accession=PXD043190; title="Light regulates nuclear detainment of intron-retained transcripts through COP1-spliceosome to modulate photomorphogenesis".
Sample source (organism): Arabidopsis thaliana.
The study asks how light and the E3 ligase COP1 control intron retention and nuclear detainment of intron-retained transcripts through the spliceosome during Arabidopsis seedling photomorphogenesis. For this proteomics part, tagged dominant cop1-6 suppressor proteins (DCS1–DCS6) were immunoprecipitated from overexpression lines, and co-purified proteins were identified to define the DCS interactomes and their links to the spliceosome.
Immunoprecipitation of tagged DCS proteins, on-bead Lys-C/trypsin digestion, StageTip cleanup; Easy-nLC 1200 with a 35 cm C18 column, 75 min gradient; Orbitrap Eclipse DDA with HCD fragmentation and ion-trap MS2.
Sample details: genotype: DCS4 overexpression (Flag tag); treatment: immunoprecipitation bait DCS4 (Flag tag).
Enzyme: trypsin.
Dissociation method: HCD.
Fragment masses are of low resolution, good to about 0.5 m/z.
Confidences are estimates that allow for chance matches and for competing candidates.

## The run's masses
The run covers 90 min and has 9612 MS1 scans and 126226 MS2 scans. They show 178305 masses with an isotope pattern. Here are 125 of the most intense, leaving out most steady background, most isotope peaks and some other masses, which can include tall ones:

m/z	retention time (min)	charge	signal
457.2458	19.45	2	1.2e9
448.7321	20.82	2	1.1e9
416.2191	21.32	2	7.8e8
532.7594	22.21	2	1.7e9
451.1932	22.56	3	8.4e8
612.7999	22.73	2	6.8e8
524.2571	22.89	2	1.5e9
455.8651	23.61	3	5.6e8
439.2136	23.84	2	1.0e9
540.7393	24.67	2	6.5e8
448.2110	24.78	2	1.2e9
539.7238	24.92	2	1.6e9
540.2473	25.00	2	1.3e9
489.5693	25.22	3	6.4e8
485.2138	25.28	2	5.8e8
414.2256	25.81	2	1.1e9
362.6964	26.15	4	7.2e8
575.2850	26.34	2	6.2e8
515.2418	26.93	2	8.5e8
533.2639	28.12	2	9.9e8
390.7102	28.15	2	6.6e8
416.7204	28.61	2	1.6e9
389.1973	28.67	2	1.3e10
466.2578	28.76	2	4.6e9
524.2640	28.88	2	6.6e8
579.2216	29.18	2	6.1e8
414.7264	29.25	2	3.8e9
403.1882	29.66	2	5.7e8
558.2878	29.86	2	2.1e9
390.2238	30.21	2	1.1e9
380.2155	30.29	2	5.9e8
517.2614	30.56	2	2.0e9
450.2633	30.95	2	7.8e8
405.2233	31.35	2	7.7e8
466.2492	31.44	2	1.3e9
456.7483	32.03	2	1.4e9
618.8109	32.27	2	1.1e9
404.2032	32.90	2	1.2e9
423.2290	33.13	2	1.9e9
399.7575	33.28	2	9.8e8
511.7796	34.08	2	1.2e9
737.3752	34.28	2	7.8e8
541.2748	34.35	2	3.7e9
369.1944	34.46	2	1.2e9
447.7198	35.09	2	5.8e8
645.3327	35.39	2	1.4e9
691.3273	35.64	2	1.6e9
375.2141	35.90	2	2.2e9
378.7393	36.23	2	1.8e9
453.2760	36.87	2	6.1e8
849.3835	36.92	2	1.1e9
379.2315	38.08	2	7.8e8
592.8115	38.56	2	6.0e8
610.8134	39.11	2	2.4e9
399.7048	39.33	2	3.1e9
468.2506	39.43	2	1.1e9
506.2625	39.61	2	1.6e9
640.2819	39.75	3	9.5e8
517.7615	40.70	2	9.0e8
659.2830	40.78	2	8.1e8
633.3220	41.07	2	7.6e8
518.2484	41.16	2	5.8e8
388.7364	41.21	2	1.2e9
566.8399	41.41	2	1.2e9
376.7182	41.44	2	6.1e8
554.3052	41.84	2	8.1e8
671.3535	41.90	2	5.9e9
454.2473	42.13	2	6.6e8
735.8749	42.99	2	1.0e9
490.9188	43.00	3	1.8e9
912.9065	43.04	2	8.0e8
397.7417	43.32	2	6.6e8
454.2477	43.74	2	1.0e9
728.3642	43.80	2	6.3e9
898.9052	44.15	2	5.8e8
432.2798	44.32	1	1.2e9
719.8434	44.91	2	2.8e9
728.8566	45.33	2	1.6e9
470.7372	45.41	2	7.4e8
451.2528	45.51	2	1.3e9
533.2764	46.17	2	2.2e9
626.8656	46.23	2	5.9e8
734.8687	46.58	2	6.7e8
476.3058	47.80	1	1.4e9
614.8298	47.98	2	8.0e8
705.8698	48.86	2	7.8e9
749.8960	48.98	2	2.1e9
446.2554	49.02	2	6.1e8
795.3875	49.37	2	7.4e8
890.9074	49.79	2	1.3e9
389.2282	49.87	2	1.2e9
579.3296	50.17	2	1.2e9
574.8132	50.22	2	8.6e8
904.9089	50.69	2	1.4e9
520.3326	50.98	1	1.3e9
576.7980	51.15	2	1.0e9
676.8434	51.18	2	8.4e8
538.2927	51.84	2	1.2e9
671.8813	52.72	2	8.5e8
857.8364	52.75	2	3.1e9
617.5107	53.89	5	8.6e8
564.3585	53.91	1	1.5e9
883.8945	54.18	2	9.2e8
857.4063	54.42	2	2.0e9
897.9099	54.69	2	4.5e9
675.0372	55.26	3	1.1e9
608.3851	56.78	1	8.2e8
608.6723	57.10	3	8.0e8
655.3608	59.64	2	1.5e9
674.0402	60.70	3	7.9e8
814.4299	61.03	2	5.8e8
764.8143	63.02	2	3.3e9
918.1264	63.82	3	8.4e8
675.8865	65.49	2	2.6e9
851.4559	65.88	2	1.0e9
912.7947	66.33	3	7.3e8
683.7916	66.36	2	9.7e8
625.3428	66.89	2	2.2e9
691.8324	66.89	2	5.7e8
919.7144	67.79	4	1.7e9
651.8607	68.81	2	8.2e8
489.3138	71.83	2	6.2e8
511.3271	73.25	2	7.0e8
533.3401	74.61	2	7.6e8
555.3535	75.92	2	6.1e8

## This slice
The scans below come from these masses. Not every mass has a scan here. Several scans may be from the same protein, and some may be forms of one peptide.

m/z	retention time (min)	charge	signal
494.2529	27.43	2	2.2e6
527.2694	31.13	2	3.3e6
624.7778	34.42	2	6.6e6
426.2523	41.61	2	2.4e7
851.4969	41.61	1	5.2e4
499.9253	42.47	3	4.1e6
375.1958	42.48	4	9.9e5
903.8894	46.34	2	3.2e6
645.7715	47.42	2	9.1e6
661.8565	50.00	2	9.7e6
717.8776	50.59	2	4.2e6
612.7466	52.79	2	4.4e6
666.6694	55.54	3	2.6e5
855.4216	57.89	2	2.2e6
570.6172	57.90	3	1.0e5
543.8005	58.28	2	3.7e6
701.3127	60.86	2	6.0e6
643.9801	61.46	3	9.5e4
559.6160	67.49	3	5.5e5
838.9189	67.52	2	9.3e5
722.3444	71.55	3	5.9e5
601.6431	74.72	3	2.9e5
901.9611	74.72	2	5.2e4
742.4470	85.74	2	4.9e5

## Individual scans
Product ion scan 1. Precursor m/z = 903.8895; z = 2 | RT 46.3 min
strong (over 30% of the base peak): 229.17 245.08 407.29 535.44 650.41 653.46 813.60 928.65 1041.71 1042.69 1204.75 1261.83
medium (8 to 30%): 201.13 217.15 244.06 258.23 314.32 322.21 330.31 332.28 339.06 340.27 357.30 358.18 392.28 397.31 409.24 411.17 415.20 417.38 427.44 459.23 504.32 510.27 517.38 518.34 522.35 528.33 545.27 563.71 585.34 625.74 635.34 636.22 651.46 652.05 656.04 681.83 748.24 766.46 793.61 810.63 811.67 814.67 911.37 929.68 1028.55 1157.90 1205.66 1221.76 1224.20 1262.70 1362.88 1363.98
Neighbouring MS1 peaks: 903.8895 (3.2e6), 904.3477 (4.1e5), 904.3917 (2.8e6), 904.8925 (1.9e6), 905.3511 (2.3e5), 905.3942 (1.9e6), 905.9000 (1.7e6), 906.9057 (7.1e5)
Peptide call: LDESTGYIDYDQMEK
Confidence: secure
Source protein: Serine hydroxymethyltransferase 1, mitochondrial (SHM1, Q9SZJ5)
Interpreted peaks: 229.17 is b2, 330.31 is a3, 358.18 is b3, 407.29 is y3, 417.38 is a4, 427.44 is b4-H2O, 517.38 is y4-H2O, 518.34 is a5 or y4-NH3, 528.33 is b5-H2O, 535.44 is y4, 585.34 is b6-H2O, 650.41 is y5, 651.46 is y5 M+1, 766.46 is b7, 813.60 is y6, 814.67 is y6 M+1, 928.65 is y7, 929.68 is y7 M+1, 1041.71 is y8, 1042.69 is y8 M+1, 1157.90 is b10, 1204.75 is y9, 1205.66 is y9 M+1, 1261.83 is y10, 1262.70 is y10 M+1, 1362.88 is y11

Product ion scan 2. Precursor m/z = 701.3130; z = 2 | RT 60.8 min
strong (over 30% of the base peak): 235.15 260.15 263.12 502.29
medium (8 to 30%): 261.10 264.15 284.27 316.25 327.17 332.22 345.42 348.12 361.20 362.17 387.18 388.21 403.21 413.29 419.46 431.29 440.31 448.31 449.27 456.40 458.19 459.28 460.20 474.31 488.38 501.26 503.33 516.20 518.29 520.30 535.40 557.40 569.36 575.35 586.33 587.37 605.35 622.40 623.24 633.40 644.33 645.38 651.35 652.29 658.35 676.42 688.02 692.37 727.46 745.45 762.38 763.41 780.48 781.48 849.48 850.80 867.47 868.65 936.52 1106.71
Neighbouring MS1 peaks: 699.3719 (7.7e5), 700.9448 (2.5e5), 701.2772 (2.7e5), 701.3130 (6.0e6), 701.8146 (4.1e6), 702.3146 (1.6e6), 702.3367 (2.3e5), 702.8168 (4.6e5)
Peptide call: DFVSAMESSSTIQ
Confidence: secure
Source protein: Serine hydroxymethyltransferase 1, mitochondrial (SHM1, Q9SZJ5)
Interpreted peaks: 235.15 is a2, 260.15 is y2, 263.12 is b2, 361.20 is y3, 362.17 is b3, 431.29 is b4-H2O or y4-NH3, 448.31 is y4, 449.27 is b4, 502.29 is b5-H2O, 503.33 is b5-H2O M+1, 518.29 is y5-NH3, 520.30 is b5, 535.40 is y5, 605.35 is y6-NH3, 622.40 is y6, 633.40 is b6-H2O, 651.35 is b6, 652.29 is b6 M+1, 692.37 is precursor-H2O^2, 762.38 is b7-H2O, 780.48 is b7, 781.48 is b7 M+1, 849.48 is b8-H2O, 867.47 is b8, 936.52 is b9-H2O or y9-NH3

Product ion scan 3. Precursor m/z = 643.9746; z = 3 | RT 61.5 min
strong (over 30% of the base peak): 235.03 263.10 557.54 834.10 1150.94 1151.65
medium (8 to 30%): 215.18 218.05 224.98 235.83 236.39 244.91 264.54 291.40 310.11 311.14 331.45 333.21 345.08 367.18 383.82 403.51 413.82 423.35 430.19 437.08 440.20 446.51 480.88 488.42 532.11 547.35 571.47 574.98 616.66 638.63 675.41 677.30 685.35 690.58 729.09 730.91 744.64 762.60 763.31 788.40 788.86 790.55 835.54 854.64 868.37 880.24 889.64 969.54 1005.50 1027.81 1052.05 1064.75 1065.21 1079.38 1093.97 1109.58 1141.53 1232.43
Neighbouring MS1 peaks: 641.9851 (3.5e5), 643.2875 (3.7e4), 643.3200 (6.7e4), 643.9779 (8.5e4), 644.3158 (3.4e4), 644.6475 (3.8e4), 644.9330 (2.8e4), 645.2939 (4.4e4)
Against scan 2, this peptide measures about 528.29 Da heavier. Recurring here: that scan's b2. Shifted by that mass: scan 2's y2 to 788.40 (y7 here), y3 to 889.64 (y8 here), y6 to 1150.94 (y11 here).
Peptide call: DFVSAMESSSTIQSEIAK
Confidence: secure
Source protein: Serine hydroxymethyltransferase 1, mitochondrial (SHM1, Q9SZJ5)
Interpreted peaks: 235.03 is a2, 263.10 is b2, 331.45 is y3, 547.35 is y5, 675.41 is y6, 788.40 is y7, 834.10 is y16^2, 889.64 is y8, 1150.94 is y11

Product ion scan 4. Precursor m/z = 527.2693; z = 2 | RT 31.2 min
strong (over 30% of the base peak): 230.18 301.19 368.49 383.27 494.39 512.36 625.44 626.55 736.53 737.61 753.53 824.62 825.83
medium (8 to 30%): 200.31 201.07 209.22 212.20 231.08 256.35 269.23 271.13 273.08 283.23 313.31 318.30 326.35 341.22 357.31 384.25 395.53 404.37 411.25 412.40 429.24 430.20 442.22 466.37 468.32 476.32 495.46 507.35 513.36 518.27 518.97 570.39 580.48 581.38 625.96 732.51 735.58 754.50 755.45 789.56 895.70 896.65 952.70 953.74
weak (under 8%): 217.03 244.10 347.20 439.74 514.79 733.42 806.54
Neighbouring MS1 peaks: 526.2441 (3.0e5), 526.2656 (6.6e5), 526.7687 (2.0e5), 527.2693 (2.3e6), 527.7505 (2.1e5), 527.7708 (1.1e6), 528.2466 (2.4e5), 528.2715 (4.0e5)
Peptide call: TGAAQIEGGIH
Confidence: secure
Source protein: Inosine-5'-monophosphate dehydrogenase 2 (At1g16350, Q9SA34)
Interpreted peaks: 212.20 is b3-H2O, 230.18 is b3, 269.23 is y2, 283.23 is b4-H2O, 301.19 is b4, 313.31 is y6^2, 326.35 is y3, 383.27 is y4, 411.25 is b5-H2O, 429.24 is b5, 512.36 is y5, 513.36 is y5 M+1, 518.27 is precursor-H2O^2, 625.44 is y6, 753.53 is y7, 806.54 is y8-H2O, 824.62 is y8, 895.70 is y9, 952.70 is y10

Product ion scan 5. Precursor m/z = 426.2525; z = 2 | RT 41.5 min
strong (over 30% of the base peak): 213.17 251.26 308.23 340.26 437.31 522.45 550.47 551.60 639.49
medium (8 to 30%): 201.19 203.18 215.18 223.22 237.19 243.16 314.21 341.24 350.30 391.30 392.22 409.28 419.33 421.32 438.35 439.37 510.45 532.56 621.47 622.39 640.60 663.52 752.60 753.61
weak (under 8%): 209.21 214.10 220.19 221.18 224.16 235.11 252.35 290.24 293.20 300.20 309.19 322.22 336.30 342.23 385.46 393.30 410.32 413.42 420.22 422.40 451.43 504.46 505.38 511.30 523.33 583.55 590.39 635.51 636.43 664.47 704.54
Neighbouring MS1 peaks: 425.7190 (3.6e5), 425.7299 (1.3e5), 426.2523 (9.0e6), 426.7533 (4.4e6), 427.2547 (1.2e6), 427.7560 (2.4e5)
Peptide call: VLEAVHIA
Confidence: secure
Source protein: Serine hydroxymethyltransferase 1, mitochondrial (SHM1, Q9SZJ5)
Interpreted peaks: 203.18 is y2, 213.17 is b2, 340.26 is y3, 413.42 is b4, 439.37 is y4, 510.45 is y5, 511.30 is y5 M+1, 621.47 is y6-H2O or a6, 639.49 is y6, 640.60 is y6 M+1, 752.60 is y7, 753.61 is y7 M+1

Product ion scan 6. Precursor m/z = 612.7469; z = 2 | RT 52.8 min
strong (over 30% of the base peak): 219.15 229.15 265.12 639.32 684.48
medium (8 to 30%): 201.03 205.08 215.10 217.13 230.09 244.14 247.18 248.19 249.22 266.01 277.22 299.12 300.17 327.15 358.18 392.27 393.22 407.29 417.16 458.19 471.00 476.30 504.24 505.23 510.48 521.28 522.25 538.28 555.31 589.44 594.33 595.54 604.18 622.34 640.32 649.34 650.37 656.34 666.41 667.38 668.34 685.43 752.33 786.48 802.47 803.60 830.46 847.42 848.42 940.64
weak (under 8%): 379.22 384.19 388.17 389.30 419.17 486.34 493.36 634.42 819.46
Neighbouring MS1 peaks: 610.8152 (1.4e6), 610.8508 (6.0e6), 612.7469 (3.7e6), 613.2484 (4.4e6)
Peptide call: YYGGNEYIDM
Confidence: secure
Source protein: Serine hydroxymethyltransferase 1, mitochondrial (SHM1, Q9SZJ5) (or a close relative)
Interpreted peaks: 247.18 is y2-H2O, 265.12 is y2, 299.12 is a2, 327.15 is b2, 384.19 is b3, 538.28 is b5-NH3, 555.31 is b5, 666.41 is b6-H2O, 667.38 is b6-NH3, 668.34 is b6-NH3 M+1, 684.48 is b6, 685.43 is b6 M+1, 819.46 is a7, 830.46 is b7-NH3, 847.42 is b7, 848.42 is b7 M+1

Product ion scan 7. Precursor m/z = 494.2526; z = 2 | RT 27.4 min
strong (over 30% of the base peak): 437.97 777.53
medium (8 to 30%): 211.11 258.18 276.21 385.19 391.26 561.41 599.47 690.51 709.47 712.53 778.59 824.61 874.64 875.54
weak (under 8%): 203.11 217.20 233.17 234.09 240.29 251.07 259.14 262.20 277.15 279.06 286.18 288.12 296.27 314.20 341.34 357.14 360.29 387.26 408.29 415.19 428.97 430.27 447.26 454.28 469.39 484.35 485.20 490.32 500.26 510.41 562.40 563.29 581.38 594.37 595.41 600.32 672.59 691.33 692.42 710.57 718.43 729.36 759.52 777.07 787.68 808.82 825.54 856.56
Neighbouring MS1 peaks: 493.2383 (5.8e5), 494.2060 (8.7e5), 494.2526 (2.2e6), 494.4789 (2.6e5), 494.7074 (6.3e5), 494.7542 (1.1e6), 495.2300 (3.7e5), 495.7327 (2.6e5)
Peptide call: LPSEAVDEK
Confidence: secure
Source protein: Serine hydroxymethyltransferase 1, mitochondrial (SHM1, Q9SZJ5)
Interpreted peaks: 211.11 is b2, 258.18 is y2-H2O, 276.21 is y2, 391.26 is y3, 437.97 is y8^2, 490.32 is y4, 561.41 is y5, 562.40 is y5 M+1, 690.51 is y6, 691.33 is y6 M+1, 712.53 is b7, 759.52 is y7-H2O, 777.53 is y7, 778.59 is y7 M+1, 856.56 is y8-H2O, 874.64 is y8, 875.54 is y8 M+1

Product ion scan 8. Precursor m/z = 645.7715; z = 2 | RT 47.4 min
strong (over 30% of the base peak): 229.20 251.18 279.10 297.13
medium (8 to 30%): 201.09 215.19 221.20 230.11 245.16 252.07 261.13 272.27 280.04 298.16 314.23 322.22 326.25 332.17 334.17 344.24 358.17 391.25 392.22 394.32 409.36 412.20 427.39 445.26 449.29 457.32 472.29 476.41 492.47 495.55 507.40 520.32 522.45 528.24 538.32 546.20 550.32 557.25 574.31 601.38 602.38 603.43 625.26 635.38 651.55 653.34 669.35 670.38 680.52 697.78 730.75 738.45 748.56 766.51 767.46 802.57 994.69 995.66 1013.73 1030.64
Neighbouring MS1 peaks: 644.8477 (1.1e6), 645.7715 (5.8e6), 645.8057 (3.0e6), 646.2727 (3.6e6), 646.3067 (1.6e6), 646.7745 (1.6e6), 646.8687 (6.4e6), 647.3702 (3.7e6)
Compared with scan 1, the neutral mass is about 516.24 Da lighter. The peaks in common include scan 1's b2, b3 and b7. Shifted by that mass: scan 1's y6 to 297.13 (y2 here), y7 to 412.20 (y3 here).
Peptide call: LDESTGYIDYD
Confidence: secure
Source protein: Serine hydroxymethyltransferase 1, mitochondrial (SHM1, Q9SZJ5)
Interpreted peaks: 201.09 is a2, 229.20 is b2, 297.13 is y2, 358.17 is b3, 412.20 is y3, 427.39 is b4-H2O, 445.26 is b4, 528.24 is b5-H2O, 546.20 is b5, 603.43 is b6, 670.38 is y5-H2O, 766.51 is b7, 767.46 is b7 M+1, 994.69 is b9, 995.66 is b9 M+1

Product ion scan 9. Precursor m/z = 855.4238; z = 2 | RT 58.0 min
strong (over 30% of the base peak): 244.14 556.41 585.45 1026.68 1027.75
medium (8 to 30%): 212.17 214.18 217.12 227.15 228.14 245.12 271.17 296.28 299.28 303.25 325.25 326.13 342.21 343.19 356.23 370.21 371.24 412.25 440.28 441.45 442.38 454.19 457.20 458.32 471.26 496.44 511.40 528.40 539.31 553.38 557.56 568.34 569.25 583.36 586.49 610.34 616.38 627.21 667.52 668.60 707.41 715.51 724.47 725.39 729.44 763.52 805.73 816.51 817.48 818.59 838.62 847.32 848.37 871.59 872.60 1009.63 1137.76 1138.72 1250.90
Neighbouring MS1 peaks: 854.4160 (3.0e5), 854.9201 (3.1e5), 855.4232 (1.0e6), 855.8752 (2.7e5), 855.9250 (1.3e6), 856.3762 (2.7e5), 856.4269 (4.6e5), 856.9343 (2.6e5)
Peptide call: WGVNVQPLSGSPANFH
Confidence: secure
Source protein: Serine hydroxymethyltransferase 1, mitochondrial (SHM1, Q9SZJ5)
Interpreted peaks: 244.14 is b2, 303.25 is y2, 325.25 is b3-H2O, 343.19 is b3, 440.28 is b4-NH3, 457.20 is b4, 471.26 is y4-NH3, 528.40 is a5, 539.31 is b5-NH3, 556.41 is b5, 568.34 is y5-NH3, 585.45 is y5, 586.49 is y5 M+1, 667.52 is b6-NH3, 729.44 is y7, 763.52 is b7-H2O, 816.51 is y8, 817.48 is y8 M+1, 1009.63 is y10-NH3, 1026.68 is y10, 1027.75 is y10 M+1

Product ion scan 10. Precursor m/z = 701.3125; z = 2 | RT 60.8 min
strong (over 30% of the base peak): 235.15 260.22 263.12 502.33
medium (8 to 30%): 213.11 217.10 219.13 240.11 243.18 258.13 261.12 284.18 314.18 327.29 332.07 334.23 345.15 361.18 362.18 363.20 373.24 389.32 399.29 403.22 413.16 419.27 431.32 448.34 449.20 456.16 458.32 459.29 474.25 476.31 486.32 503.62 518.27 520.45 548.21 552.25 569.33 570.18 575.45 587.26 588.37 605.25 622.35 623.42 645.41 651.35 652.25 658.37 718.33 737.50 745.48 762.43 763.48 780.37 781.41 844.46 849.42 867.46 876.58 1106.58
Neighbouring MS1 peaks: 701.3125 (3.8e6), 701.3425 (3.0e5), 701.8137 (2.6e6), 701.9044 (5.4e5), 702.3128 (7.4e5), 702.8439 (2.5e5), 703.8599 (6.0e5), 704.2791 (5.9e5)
The same precursor as scan 2 and at about the same time. Shared peaks include that scan's b4, b6, b7, b8, y2, y3, y4 and y6.
Peptide call: DFVSAMESSSTIQ
Confidence: secure
Source protein: Serine hydroxymethyltransferase 1, mitochondrial (SHM1, Q9SZJ5)
Interpreted peaks: 235.15 is a2, 243.18 is y2-NH3, 260.22 is y2, 263.12 is b2, 334.23 is a3, 361.18 is y3, 362.18 is b3, 363.20 is b3 M+1, 431.32 is y4-NH3 or b4-H2O, 448.34 is y4, 449.20 is b4, 502.33 is b5-H2O, 518.27 is y5-NH3, 622.35 is y6, 651.35 is b6, 652.25 is b6 M+1, 762.43 is b7-H2O, 780.37 is b7, 781.41 is b7 M+1, 849.42 is b8-H2O, 867.46 is b8

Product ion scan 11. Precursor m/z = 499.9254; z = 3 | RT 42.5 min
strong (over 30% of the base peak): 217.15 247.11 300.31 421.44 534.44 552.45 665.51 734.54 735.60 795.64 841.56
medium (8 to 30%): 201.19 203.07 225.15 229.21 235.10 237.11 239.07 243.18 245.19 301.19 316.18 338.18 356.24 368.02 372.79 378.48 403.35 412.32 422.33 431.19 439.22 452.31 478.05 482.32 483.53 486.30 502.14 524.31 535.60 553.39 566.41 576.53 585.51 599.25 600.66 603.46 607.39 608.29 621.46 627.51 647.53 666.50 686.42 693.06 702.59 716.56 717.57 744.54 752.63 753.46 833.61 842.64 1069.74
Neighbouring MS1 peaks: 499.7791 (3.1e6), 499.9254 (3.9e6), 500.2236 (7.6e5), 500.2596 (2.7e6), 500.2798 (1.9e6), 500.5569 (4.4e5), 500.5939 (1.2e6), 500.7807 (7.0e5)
Peptide call: IMALDLPHGGHLSH
Confidence: secure
Source protein: Serine hydroxymethyltransferase 1, mitochondrial (SHM1, Q9SZJ5) (or a close relative)
Interpreted peaks: 217.15 is a2, 225.15 is y2-H2O, 243.18 is y2, 245.19 is b2, 247.11 is y4^2, 316.18 is b3, 356.24 is y3, 372.79 is y7^2, 421.44 is y8^2, 478.05 is y9^2, 607.39 is y6, 608.29 is y6 M+1, 627.51 is y12^2, 693.06 is y13^2, 744.54 is y7, 841.56 is y8, 842.64 is y8 M+1, 1069.74 is y10

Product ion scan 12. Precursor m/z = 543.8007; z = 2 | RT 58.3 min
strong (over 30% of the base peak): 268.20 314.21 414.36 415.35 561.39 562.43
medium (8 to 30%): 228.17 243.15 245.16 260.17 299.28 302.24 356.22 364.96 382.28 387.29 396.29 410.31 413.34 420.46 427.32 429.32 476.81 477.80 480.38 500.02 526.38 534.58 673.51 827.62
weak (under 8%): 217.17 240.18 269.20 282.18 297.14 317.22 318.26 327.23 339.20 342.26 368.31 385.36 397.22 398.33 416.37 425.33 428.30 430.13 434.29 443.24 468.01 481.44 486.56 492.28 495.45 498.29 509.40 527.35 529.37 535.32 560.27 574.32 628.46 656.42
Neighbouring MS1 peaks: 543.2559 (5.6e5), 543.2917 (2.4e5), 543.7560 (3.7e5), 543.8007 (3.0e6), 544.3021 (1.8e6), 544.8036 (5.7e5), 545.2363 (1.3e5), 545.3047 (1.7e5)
Peptide call: INQAVFPGLQ
Confidence: secure
Source protein: Serine hydroxymethyltransferase 1, mitochondrial (SHM1, Q9SZJ5) (or a close relative)
Interpreted peaks: 228.17 is b2, 243.15 is y2-NH3, 260.17 is y2, 299.28 is y3-H2O, 317.22 is y3, 339.20 is b3-NH3, 356.22 is b3, 396.29 is y4-H2O, 410.31 is b4-NH3, 414.36 is y4, 427.32 is b4, 428.30 is b4 M+1, 509.40 is b5-NH3, 526.38 is b5, 527.35 is b5 M+1, 561.39 is y5, 562.43 is y5 M+1, 656.42 is b6-NH3, 673.51 is b6, 827.62 is b8

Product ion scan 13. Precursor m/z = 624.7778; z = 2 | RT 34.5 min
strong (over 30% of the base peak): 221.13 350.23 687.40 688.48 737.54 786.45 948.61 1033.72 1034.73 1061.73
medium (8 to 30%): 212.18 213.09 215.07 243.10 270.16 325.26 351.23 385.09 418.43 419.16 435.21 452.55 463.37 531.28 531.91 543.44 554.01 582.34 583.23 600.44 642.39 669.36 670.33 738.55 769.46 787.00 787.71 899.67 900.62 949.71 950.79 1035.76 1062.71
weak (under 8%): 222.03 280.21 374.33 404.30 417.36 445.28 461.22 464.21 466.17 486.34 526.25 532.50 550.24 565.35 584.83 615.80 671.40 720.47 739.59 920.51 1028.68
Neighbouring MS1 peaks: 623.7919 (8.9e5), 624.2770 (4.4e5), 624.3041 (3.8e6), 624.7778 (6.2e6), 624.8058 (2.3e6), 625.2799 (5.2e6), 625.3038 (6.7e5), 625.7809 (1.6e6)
Peptide call: GYELVSGGTDNH
Confidence: secure
Source protein: Serine hydroxymethyltransferase 1, mitochondrial (SHM1, Q9SZJ5)
Interpreted peaks: 221.13 is b2, 270.16 is y2, 350.23 is b3, 351.23 is b3 M+1, 385.09 is y3, 435.21 is a4, 445.28 is b4-H2O, 463.37 is b4, 464.21 is b4 M+1, 486.34 is y4, 526.25 is y5-NH3, 543.44 is y5, 582.34 is y6-H2O, 583.23 is y6-NH3, 600.44 is y6, 615.80 is precursor-H2O^2, 669.36 is y7-H2O, 670.33 is y7-NH3, 671.40 is y7-NH3 M+1, 687.40 is y7, 688.48 is y7 M+1, 769.46 is y8-NH3, 786.45 is y8, 899.67 is y9, 900.62 is y9 M+1, 1028.68 is y10

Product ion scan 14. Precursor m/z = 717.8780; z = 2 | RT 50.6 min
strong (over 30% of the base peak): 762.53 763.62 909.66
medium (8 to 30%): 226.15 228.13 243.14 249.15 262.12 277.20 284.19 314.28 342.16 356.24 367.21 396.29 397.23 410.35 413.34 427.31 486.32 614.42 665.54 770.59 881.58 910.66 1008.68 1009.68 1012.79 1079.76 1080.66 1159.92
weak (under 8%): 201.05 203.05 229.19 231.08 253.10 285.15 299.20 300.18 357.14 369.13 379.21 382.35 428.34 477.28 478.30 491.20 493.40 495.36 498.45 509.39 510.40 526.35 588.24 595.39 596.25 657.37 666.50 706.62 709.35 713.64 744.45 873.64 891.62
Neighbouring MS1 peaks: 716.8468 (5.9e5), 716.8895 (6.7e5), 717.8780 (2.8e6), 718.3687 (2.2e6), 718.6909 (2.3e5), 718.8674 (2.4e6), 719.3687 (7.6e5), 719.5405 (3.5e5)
Relative to scan 12, the neutral mass is about 348.15 Da heavier. Shared peaks include scan 12's b2, b3, b4 and b5. Moved by the same mass: that scan's y3 to 665.54 (y7 here), y4 to 762.53 (y8 here), y5 to 909.66 (y9 here).
Peptide call: INQAVFPGLQGGPH
Confidence: secure
Source protein: Serine hydroxymethyltransferase 1, mitochondrial (SHM1, Q9SZJ5) (or a close relative)
Interpreted peaks: 228.13 is b2, 253.10 is y2, 356.24 is b3, 357.14 is b3 M+1, 367.21 is y4, 410.35 is b4-NH3, 427.31 is b4, 428.34 is b4 M+1, 477.28 is y5-H2O, 478.30 is y5-NH3, 495.36 is y5, 498.45 is a5, 509.39 is b5-NH3, 526.35 is b5, 665.54 is y7, 666.50 is y7 M+1, 762.53 is y8, 763.62 is y8 M+1, 770.59 is b7, 891.62 is y9-H2O, 909.66 is y9, 910.66 is y9 M+1, 1008.68 is y10, 1009.68 is y10 M+1, 1079.76 is y11, 1080.66 is y11 M+1

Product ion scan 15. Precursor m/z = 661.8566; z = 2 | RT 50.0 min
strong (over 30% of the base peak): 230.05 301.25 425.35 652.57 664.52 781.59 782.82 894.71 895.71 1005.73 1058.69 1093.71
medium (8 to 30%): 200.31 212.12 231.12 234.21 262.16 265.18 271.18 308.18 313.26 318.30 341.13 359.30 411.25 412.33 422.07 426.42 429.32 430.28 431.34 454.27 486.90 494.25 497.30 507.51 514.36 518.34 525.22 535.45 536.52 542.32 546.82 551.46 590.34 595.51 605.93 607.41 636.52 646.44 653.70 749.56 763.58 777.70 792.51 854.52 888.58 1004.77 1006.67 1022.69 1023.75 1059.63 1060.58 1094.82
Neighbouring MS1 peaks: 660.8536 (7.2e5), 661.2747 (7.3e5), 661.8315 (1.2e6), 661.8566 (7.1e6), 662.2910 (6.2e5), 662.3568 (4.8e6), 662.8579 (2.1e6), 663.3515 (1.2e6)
Against scan 4, the neutral mass is about 269.17 Da heavier. The peaks in common include that scan's b3, b4 and b5. Shifted by that mass: scan 4's y3 to 595.51 (y6 here), y4 to 652.57 (y7 here), y5 to 781.59 (y8 here), y6 to 894.71 (y9 here), y7 to 1022.69 (y10 here).
Peptide call: TGAAQIEGGIHGLV
Confidence: secure
Source protein: Inosine-5'-monophosphate dehydrogenase 2 (At1g16350, Q9SA34)
Interpreted peaks: 212.12 is b3-H2O, 230.05 is b3, 301.25 is b4, 411.25 is b5-H2O, 412.33 is b5-NH3, 425.35 is y4, 426.42 is y4 M+1, 429.32 is b5, 514.36 is a6, 542.32 is b6, 595.51 is y6, 652.57 is y7, 653.70 is y7 M+1, 781.59 is y8, 894.71 is y9, 895.71 is y9 M+1, 1022.69 is y10, 1023.75 is y10 M+1, 1093.71 is y11, 1094.82 is y11 M+1

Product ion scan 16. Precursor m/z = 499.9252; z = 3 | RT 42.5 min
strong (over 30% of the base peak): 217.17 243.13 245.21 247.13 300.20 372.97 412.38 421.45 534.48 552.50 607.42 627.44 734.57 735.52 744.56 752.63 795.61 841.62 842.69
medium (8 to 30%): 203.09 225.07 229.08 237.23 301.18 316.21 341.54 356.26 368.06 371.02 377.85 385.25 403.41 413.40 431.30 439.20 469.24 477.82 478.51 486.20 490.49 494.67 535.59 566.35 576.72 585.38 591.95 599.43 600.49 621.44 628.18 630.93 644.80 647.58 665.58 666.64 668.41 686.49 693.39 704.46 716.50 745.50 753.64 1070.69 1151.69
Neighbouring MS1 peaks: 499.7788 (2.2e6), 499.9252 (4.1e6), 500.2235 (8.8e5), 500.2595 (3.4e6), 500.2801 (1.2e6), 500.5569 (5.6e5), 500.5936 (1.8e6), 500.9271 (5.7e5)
Same precursor as scan 11 and at about the same time. The peaks in common include that scan's y4^2, y6, y7, y7^2, y8, y8^2, y9^2 and y12^2.
Peptide call: IMALDLPHGGHLSH
Confidence: secure
Source protein: Serine hydroxymethyltransferase 1, mitochondrial (SHM1, Q9SZJ5) (or a close relative)
Interpreted peaks: 217.17 is a2, 243.13 is y2, 245.21 is b2, 247.13 is y4^2, 316.21 is b3, 356.26 is y3, 372.97 is y7^2, 377.85 is b7^2, 421.45 is y8^2, 477.82 is y9^2, 591.95 is y11^2, 607.42 is y6, 627.44 is y12^2, 744.56 is y7, 745.50 is y7 M+1, 841.62 is y8, 842.69 is y8 M+1

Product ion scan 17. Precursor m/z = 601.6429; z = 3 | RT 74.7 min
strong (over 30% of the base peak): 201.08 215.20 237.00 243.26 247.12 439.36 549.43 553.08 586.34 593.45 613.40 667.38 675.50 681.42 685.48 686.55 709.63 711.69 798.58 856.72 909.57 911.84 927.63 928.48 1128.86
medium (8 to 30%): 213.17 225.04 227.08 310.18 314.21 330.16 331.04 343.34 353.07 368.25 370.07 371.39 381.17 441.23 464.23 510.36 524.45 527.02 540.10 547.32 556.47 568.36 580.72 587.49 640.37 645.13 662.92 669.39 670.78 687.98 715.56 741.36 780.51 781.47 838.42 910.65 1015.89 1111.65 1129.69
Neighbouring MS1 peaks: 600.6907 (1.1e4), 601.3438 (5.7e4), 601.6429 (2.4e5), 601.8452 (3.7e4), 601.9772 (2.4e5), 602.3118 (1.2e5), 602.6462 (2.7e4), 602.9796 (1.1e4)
Peptide call: TVEQQVLESNPVLEAF
Confidence: secure
Source protein: Myosin-17 (XI-K, F4K5J1) (or a close relative)
Interpreted peaks: 330.16 is b3, 464.23 is b8^2, 568.36 is b5-H2O, 586.34 is b5, 587.49 is b5 M+1, 613.40 is b11^2, 662.92 is b12^2, 675.50 is y6, 685.48 is b6, 780.51 is b7-H2O, 798.58 is b7, 927.63 is b8, 1111.65 is b10-NH3

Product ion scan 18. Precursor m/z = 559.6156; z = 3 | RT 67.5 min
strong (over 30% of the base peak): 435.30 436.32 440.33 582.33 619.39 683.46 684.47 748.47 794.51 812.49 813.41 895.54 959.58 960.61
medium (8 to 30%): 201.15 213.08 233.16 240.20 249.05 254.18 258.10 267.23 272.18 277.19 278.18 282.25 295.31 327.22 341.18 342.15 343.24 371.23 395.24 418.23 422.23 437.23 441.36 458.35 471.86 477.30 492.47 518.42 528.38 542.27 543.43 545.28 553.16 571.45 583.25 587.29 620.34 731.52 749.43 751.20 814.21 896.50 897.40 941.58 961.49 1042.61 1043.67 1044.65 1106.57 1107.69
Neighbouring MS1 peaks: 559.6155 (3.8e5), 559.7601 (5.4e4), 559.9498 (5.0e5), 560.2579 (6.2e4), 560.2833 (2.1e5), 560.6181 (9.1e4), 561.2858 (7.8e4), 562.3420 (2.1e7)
Peptide call: ISAVSIFFETM[+15.9949]PYR
Confidence: secure
Source protein: Serine hydroxymethyltransferase 1, mitochondrial (SHM1, Q9SZJ5) (or a close relative)
Interpreted peaks: 201.15 is b2, 254.18 is b3-H2O, 272.18 is b3, 371.23 is b4, 418.23 is y3-NH3, 435.30 is y3, 440.33 is b5-H2O, 458.35 is b5, 543.43 is a6, 571.45 is b6, 582.33 is y4, 683.46 is y5, 812.49 is y6, 813.41 is y6 M+1, 959.58 is y7, 1106.57 is y8, 1107.69 is y8 M+1

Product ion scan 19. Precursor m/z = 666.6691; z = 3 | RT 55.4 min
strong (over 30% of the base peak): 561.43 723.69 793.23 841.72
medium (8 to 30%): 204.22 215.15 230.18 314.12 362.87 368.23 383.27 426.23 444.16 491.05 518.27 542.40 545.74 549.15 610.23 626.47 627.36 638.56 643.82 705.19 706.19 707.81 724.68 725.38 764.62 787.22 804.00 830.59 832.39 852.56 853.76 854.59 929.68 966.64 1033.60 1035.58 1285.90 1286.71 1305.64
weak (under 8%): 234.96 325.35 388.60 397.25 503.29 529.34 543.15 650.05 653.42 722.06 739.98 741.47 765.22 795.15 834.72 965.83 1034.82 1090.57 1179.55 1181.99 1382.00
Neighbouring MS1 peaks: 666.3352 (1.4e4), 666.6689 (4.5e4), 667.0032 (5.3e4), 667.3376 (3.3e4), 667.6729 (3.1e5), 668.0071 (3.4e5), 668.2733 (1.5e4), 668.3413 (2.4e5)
Peptide call: SM[+15.9949]QQVDVNDIEPPQLIR
Confidence: secure
Source protein: Myosin-17 (XI-K, F4K5J1)
Interpreted peaks: 234.96 is b2, 383.27 is y3-H2O, 491.05 is b4, 529.34 is y4, 626.47 is y5, 638.56 is b11^2 or y11-H2O^2, 705.19 is b6, 723.69 is y6, 724.68 is y6 M+1, 787.22 is b7-NH3, 852.56 is y7

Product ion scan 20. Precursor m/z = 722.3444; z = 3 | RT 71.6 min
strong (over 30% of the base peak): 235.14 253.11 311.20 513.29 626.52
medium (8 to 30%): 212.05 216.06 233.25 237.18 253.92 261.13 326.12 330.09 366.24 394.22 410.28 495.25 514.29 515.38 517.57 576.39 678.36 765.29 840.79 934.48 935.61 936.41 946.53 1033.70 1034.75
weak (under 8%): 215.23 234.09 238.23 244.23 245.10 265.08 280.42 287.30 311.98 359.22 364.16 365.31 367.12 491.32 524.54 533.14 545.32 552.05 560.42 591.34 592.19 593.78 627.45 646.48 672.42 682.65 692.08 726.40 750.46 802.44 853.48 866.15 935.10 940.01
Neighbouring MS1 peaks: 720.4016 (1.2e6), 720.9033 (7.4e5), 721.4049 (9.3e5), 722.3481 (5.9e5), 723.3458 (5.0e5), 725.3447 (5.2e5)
Peptide call: LFSQGYSYTYDDVIFLPH
Confidence: secure
Source protein: Inosine-5'-monophosphate dehydrogenase 2 (At1g16350, Q9SA34)
Interpreted peaks: 233.25 is a2, 235.14 is y2-H2O, 253.11 is y2, 261.13 is b2, 366.24 is y3, 495.25 is y4-H2O, 513.29 is y4, 533.14 is b5, 626.52 is y5, 627.45 is y5 M+1, 678.36 is b6-H2O, 692.08 is y11^2, 726.40 is y12-H2O^2, 765.29 is b7-H2O, 946.53 is b8

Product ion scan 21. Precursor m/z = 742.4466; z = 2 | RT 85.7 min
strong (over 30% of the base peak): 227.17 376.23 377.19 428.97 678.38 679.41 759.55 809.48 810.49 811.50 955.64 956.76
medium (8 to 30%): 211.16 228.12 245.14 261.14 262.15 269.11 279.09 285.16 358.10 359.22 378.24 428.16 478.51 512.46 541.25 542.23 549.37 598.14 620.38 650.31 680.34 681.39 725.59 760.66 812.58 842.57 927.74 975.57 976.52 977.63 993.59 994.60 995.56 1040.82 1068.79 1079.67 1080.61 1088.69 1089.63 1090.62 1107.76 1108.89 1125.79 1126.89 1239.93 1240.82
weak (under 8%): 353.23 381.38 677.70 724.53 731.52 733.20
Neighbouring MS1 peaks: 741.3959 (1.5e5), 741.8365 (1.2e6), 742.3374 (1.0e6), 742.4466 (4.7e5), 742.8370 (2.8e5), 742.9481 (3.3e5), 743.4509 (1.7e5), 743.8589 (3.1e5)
Peptide call: LPPGPSPLPVIGNLL
Confidence: favoured
Source protein: Cytochrome P450 83A1 (CYP83A1, P48421), if the peptide is right
Interpreted peaks: 211.16 is b2, 227.17 is y2-H2O, 245.14 is y2, 549.37 is b6, 725.59 is y7, 731.52 is a8, 759.55 is b8, 760.66 is b8 M+1, 955.64 is b10, 956.76 is b10 M+1, 1068.79 is b11, 1107.76 is b12-H2O, 1108.89 is b12-H2O M+1, 1125.79 is b12, 1126.89 is b12 M+1

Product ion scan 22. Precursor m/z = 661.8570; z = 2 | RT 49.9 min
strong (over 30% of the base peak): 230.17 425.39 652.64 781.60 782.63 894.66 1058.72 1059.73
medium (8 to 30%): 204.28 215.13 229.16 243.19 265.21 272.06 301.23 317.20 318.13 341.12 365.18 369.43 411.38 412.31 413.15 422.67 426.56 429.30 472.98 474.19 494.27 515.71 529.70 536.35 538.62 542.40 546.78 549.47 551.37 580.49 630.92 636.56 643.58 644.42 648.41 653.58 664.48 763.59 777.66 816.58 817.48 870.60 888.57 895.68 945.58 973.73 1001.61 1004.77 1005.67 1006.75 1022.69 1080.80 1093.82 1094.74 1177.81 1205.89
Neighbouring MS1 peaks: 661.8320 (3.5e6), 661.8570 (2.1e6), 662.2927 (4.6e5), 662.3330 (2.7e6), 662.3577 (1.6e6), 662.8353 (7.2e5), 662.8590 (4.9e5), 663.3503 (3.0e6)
The same precursor as scan 15 and at about the same time. Recurring here: scan 15's b5, b6, y4, y7, y8, y9, y10 and y11.
Peptide call: TGAAQIEGGIHGLV
Confidence: secure
Source protein: Inosine-5'-monophosphate dehydrogenase 2 (At1g16350, Q9SA34)
Interpreted peaks: 230.17 is b3, 301.23 is b4, 411.38 is b5-H2O, 412.31 is b5-NH3, 425.39 is y4, 429.30 is b5, 542.40 is b6, 652.64 is y7, 763.59 is y8-H2O, 781.60 is y8, 782.63 is y8 M+1, 870.60 is a10, 894.66 is y9, 895.68 is y9 M+1, 1005.67 is y10-NH3, 1006.75 is y10-NH3 M+1, 1022.69 is y10, 1093.82 is y11, 1177.81 is a13, 1205.89 is b13

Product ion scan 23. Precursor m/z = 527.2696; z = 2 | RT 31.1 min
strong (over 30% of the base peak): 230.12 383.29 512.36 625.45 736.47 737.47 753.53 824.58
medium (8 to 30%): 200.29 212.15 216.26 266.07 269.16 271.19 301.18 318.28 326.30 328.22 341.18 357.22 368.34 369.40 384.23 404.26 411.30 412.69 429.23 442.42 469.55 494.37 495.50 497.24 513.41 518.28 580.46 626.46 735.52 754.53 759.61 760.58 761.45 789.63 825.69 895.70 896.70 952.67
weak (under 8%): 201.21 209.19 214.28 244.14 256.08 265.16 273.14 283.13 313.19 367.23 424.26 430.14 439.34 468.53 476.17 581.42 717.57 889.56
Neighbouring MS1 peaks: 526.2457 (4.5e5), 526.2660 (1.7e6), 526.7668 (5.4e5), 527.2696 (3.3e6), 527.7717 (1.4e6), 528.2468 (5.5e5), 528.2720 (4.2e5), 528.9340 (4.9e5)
The same precursor as scan 4 and at about the same time. The peaks in common include scan 4's y4, y5, y6, y6^2, y7, y8, y9 and y10.
Peptide call: TGAAQIEGGIH
Confidence: secure
Source protein: Inosine-5'-monophosphate dehydrogenase 2 (At1g16350, Q9SA34)
Interpreted peaks: 212.15 is b3-H2O, 230.12 is b3, 269.16 is y2, 273.14 is a4, 283.13 is b4-H2O, 301.18 is b4, 313.19 is y6^2, 326.30 is y3, 383.29 is y4, 384.23 is y4 M+1, 411.30 is b5-H2O, 429.23 is b5, 439.34 is y9-H2O^2, 494.37 is y5-H2O, 495.50 is y5-H2O M+1, 512.36 is y5, 513.41 is y5 M+1, 518.28 is precursor-H2O^2, 625.45 is y6, 626.46 is y6 M+1, 735.52 is y7-H2O, 736.47 is y7-NH3, 737.47 is y7-NH3 M+1, 753.53 is y7, 754.53 is y7 M+1, 824.58 is y8, 825.69 is y8 M+1, 895.70 is y9, 896.70 is y9 M+1, 952.67 is y10

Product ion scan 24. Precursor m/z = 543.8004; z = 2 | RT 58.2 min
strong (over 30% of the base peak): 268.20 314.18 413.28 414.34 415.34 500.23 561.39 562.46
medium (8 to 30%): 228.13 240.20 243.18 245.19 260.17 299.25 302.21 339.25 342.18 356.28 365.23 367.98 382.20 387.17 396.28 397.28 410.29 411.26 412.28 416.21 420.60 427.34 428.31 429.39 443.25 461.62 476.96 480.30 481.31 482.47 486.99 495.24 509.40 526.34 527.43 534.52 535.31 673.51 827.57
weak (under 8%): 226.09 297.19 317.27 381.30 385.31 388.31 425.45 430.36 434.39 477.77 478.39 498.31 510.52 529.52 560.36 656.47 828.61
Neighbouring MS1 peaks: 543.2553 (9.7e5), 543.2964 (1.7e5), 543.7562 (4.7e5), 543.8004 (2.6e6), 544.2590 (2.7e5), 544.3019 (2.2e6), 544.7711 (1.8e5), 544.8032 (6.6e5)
Same precursor as scan 12 and at about the same time. The peaks in common include scan 12's b4, b5, b6, b8, y2, y3, y4 and y5.
Peptide call: INQAVFPGLQ
Confidence: secure
Source protein: Serine hydroxymethyltransferase 1, mitochondrial (SHM1, Q9SZJ5) (or a close relative)
Interpreted peaks: 228.13 is b2, 243.18 is y2-NH3, 260.17 is y2, 299.25 is y3-H2O, 317.27 is y3, 339.25 is b3-NH3, 356.28 is b3, 396.28 is y4-H2O, 410.29 is b4-NH3, 414.34 is y4, 427.34 is b4, 428.31 is b4 M+1, 498.31 is a5, 509.40 is b5-NH3, 526.34 is b5, 527.43 is b5 M+1, 561.39 is y5, 562.46 is y5 M+1, 656.47 is b6-NH3, 673.51 is b6, 827.57 is b8, 828.61 is b8 M+1

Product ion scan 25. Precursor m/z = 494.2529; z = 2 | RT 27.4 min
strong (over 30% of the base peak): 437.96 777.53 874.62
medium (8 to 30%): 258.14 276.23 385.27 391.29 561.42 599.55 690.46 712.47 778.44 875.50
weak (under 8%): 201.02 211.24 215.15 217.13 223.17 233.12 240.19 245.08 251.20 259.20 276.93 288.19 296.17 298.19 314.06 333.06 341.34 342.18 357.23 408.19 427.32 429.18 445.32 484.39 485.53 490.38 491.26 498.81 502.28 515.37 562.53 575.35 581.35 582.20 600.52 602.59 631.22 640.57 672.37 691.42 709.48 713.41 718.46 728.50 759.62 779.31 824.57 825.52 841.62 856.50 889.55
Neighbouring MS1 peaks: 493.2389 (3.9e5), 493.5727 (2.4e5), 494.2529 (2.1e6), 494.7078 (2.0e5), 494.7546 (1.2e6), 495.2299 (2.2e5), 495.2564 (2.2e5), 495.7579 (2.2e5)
The same precursor as scan 7 and at about the same time. Shared peaks include that scan's y2, y3, y4, y5, y6, y7, y8 and y8^2.
Peptide call: LPSEAVDEK
Confidence: secure
Source protein: Serine hydroxymethyltransferase 1, mitochondrial (SHM1, Q9SZJ5)
Interpreted peaks: 211.24 is b2, 276.23 is y2, 298.19 is b3, 391.29 is y3, 427.32 is b4, 437.96 is y8^2, 490.38 is y4, 491.26 is y4 M+1, 561.42 is y5, 562.53 is y5 M+1, 690.46 is y6, 691.42 is y6 M+1, 712.47 is b7, 713.41 is b7 M+1, 777.53 is y7, 778.44 is y7 M+1, 841.62 is b8, 856.50 is y8-H2O, 874.62 is y8, 875.50 is y8 M+1

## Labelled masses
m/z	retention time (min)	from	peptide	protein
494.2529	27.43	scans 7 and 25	LPSEAVDEK	SHM1
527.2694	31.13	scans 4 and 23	TGAAQIEGGIH	At1g16350
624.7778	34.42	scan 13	GYELVSGGTDNH	SHM1
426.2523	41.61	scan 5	VLEAVHIA	SHM1
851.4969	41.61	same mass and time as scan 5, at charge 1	VLEAVHIA	SHM1
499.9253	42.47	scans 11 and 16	IMALDLPHGGHLSH	SHM1 (or a close relative)
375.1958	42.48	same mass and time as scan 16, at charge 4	IMALDLPHGGHLSH	SHM1 (or a close relative)
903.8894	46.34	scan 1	LDESTGYIDYDQMEK	SHM1
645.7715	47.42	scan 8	LDESTGYIDYD	SHM1
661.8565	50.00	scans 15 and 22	TGAAQIEGGIHGLV	At1g16350
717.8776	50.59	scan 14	INQAVFPGLQGGPH	SHM1 (or a close relative)
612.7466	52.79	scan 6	YYGGNEYIDM	SHM1 (or a close relative)
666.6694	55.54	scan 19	SM[+15.9949]QQVDVNDIEPPQLIR	XI-K
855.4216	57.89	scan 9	WGVNVQPLSGSPANFH	SHM1
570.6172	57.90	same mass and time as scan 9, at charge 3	WGVNVQPLSGSPANFH	SHM1
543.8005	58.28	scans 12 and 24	INQAVFPGLQ	SHM1 (or a close relative)
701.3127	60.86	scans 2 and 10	DFVSAMESSSTIQ	SHM1
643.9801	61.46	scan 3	DFVSAMESSSTIQSEIAK	SHM1
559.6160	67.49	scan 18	ISAVSIFFETM[+15.9949]PYR	SHM1 (or a close relative)
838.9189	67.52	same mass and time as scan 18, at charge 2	ISAVSIFFETM[+15.9949]PYR	SHM1 (or a close relative)
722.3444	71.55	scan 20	LFSQGYSYTYDDVIFLPH	At1g16350
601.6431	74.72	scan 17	TVEQQVLESNPVLEAF	XI-K (or a close relative)
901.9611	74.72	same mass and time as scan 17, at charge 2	TVEQQVLESNPVLEAF	XI-K (or a close relative)
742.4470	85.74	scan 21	LPPGPSPLPVIGNLL (uncertain)	CYP83A1, if the peptide is right

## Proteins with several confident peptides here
- Scans 1, 2, 3, 5, 6, 7, 8, 9, 10, 11, 12, 13, 14, 16, 18, 24 and 25: 13 peptides of Serine hydroxymethyltransferase 1, mitochondrial (SHM1, Q9SZJ5). These scans cover residues 32-40, 111-120, 140-155, 167-180, 189-217, 320-333, 374-385, 404-411 and 474-491 of its 517 residues. 5 of the peptides could also come from a close relative.
- Scans 4, 15, 20, 22 and 23: 3 peptides of Inosine-5'-monophosphate dehydrogenase 2 (At1g16350, Q9SA34). These scans cover residues 13-30 and 482-495 of its 502 residues.
- Scans 17 and 19: 2 peptides of Myosin-17 (XI-K, F4K5J1). These scans cover residues 186-201 and 1498-1514 of its 1531 residues. 1 of the peptides could also come from a close relative.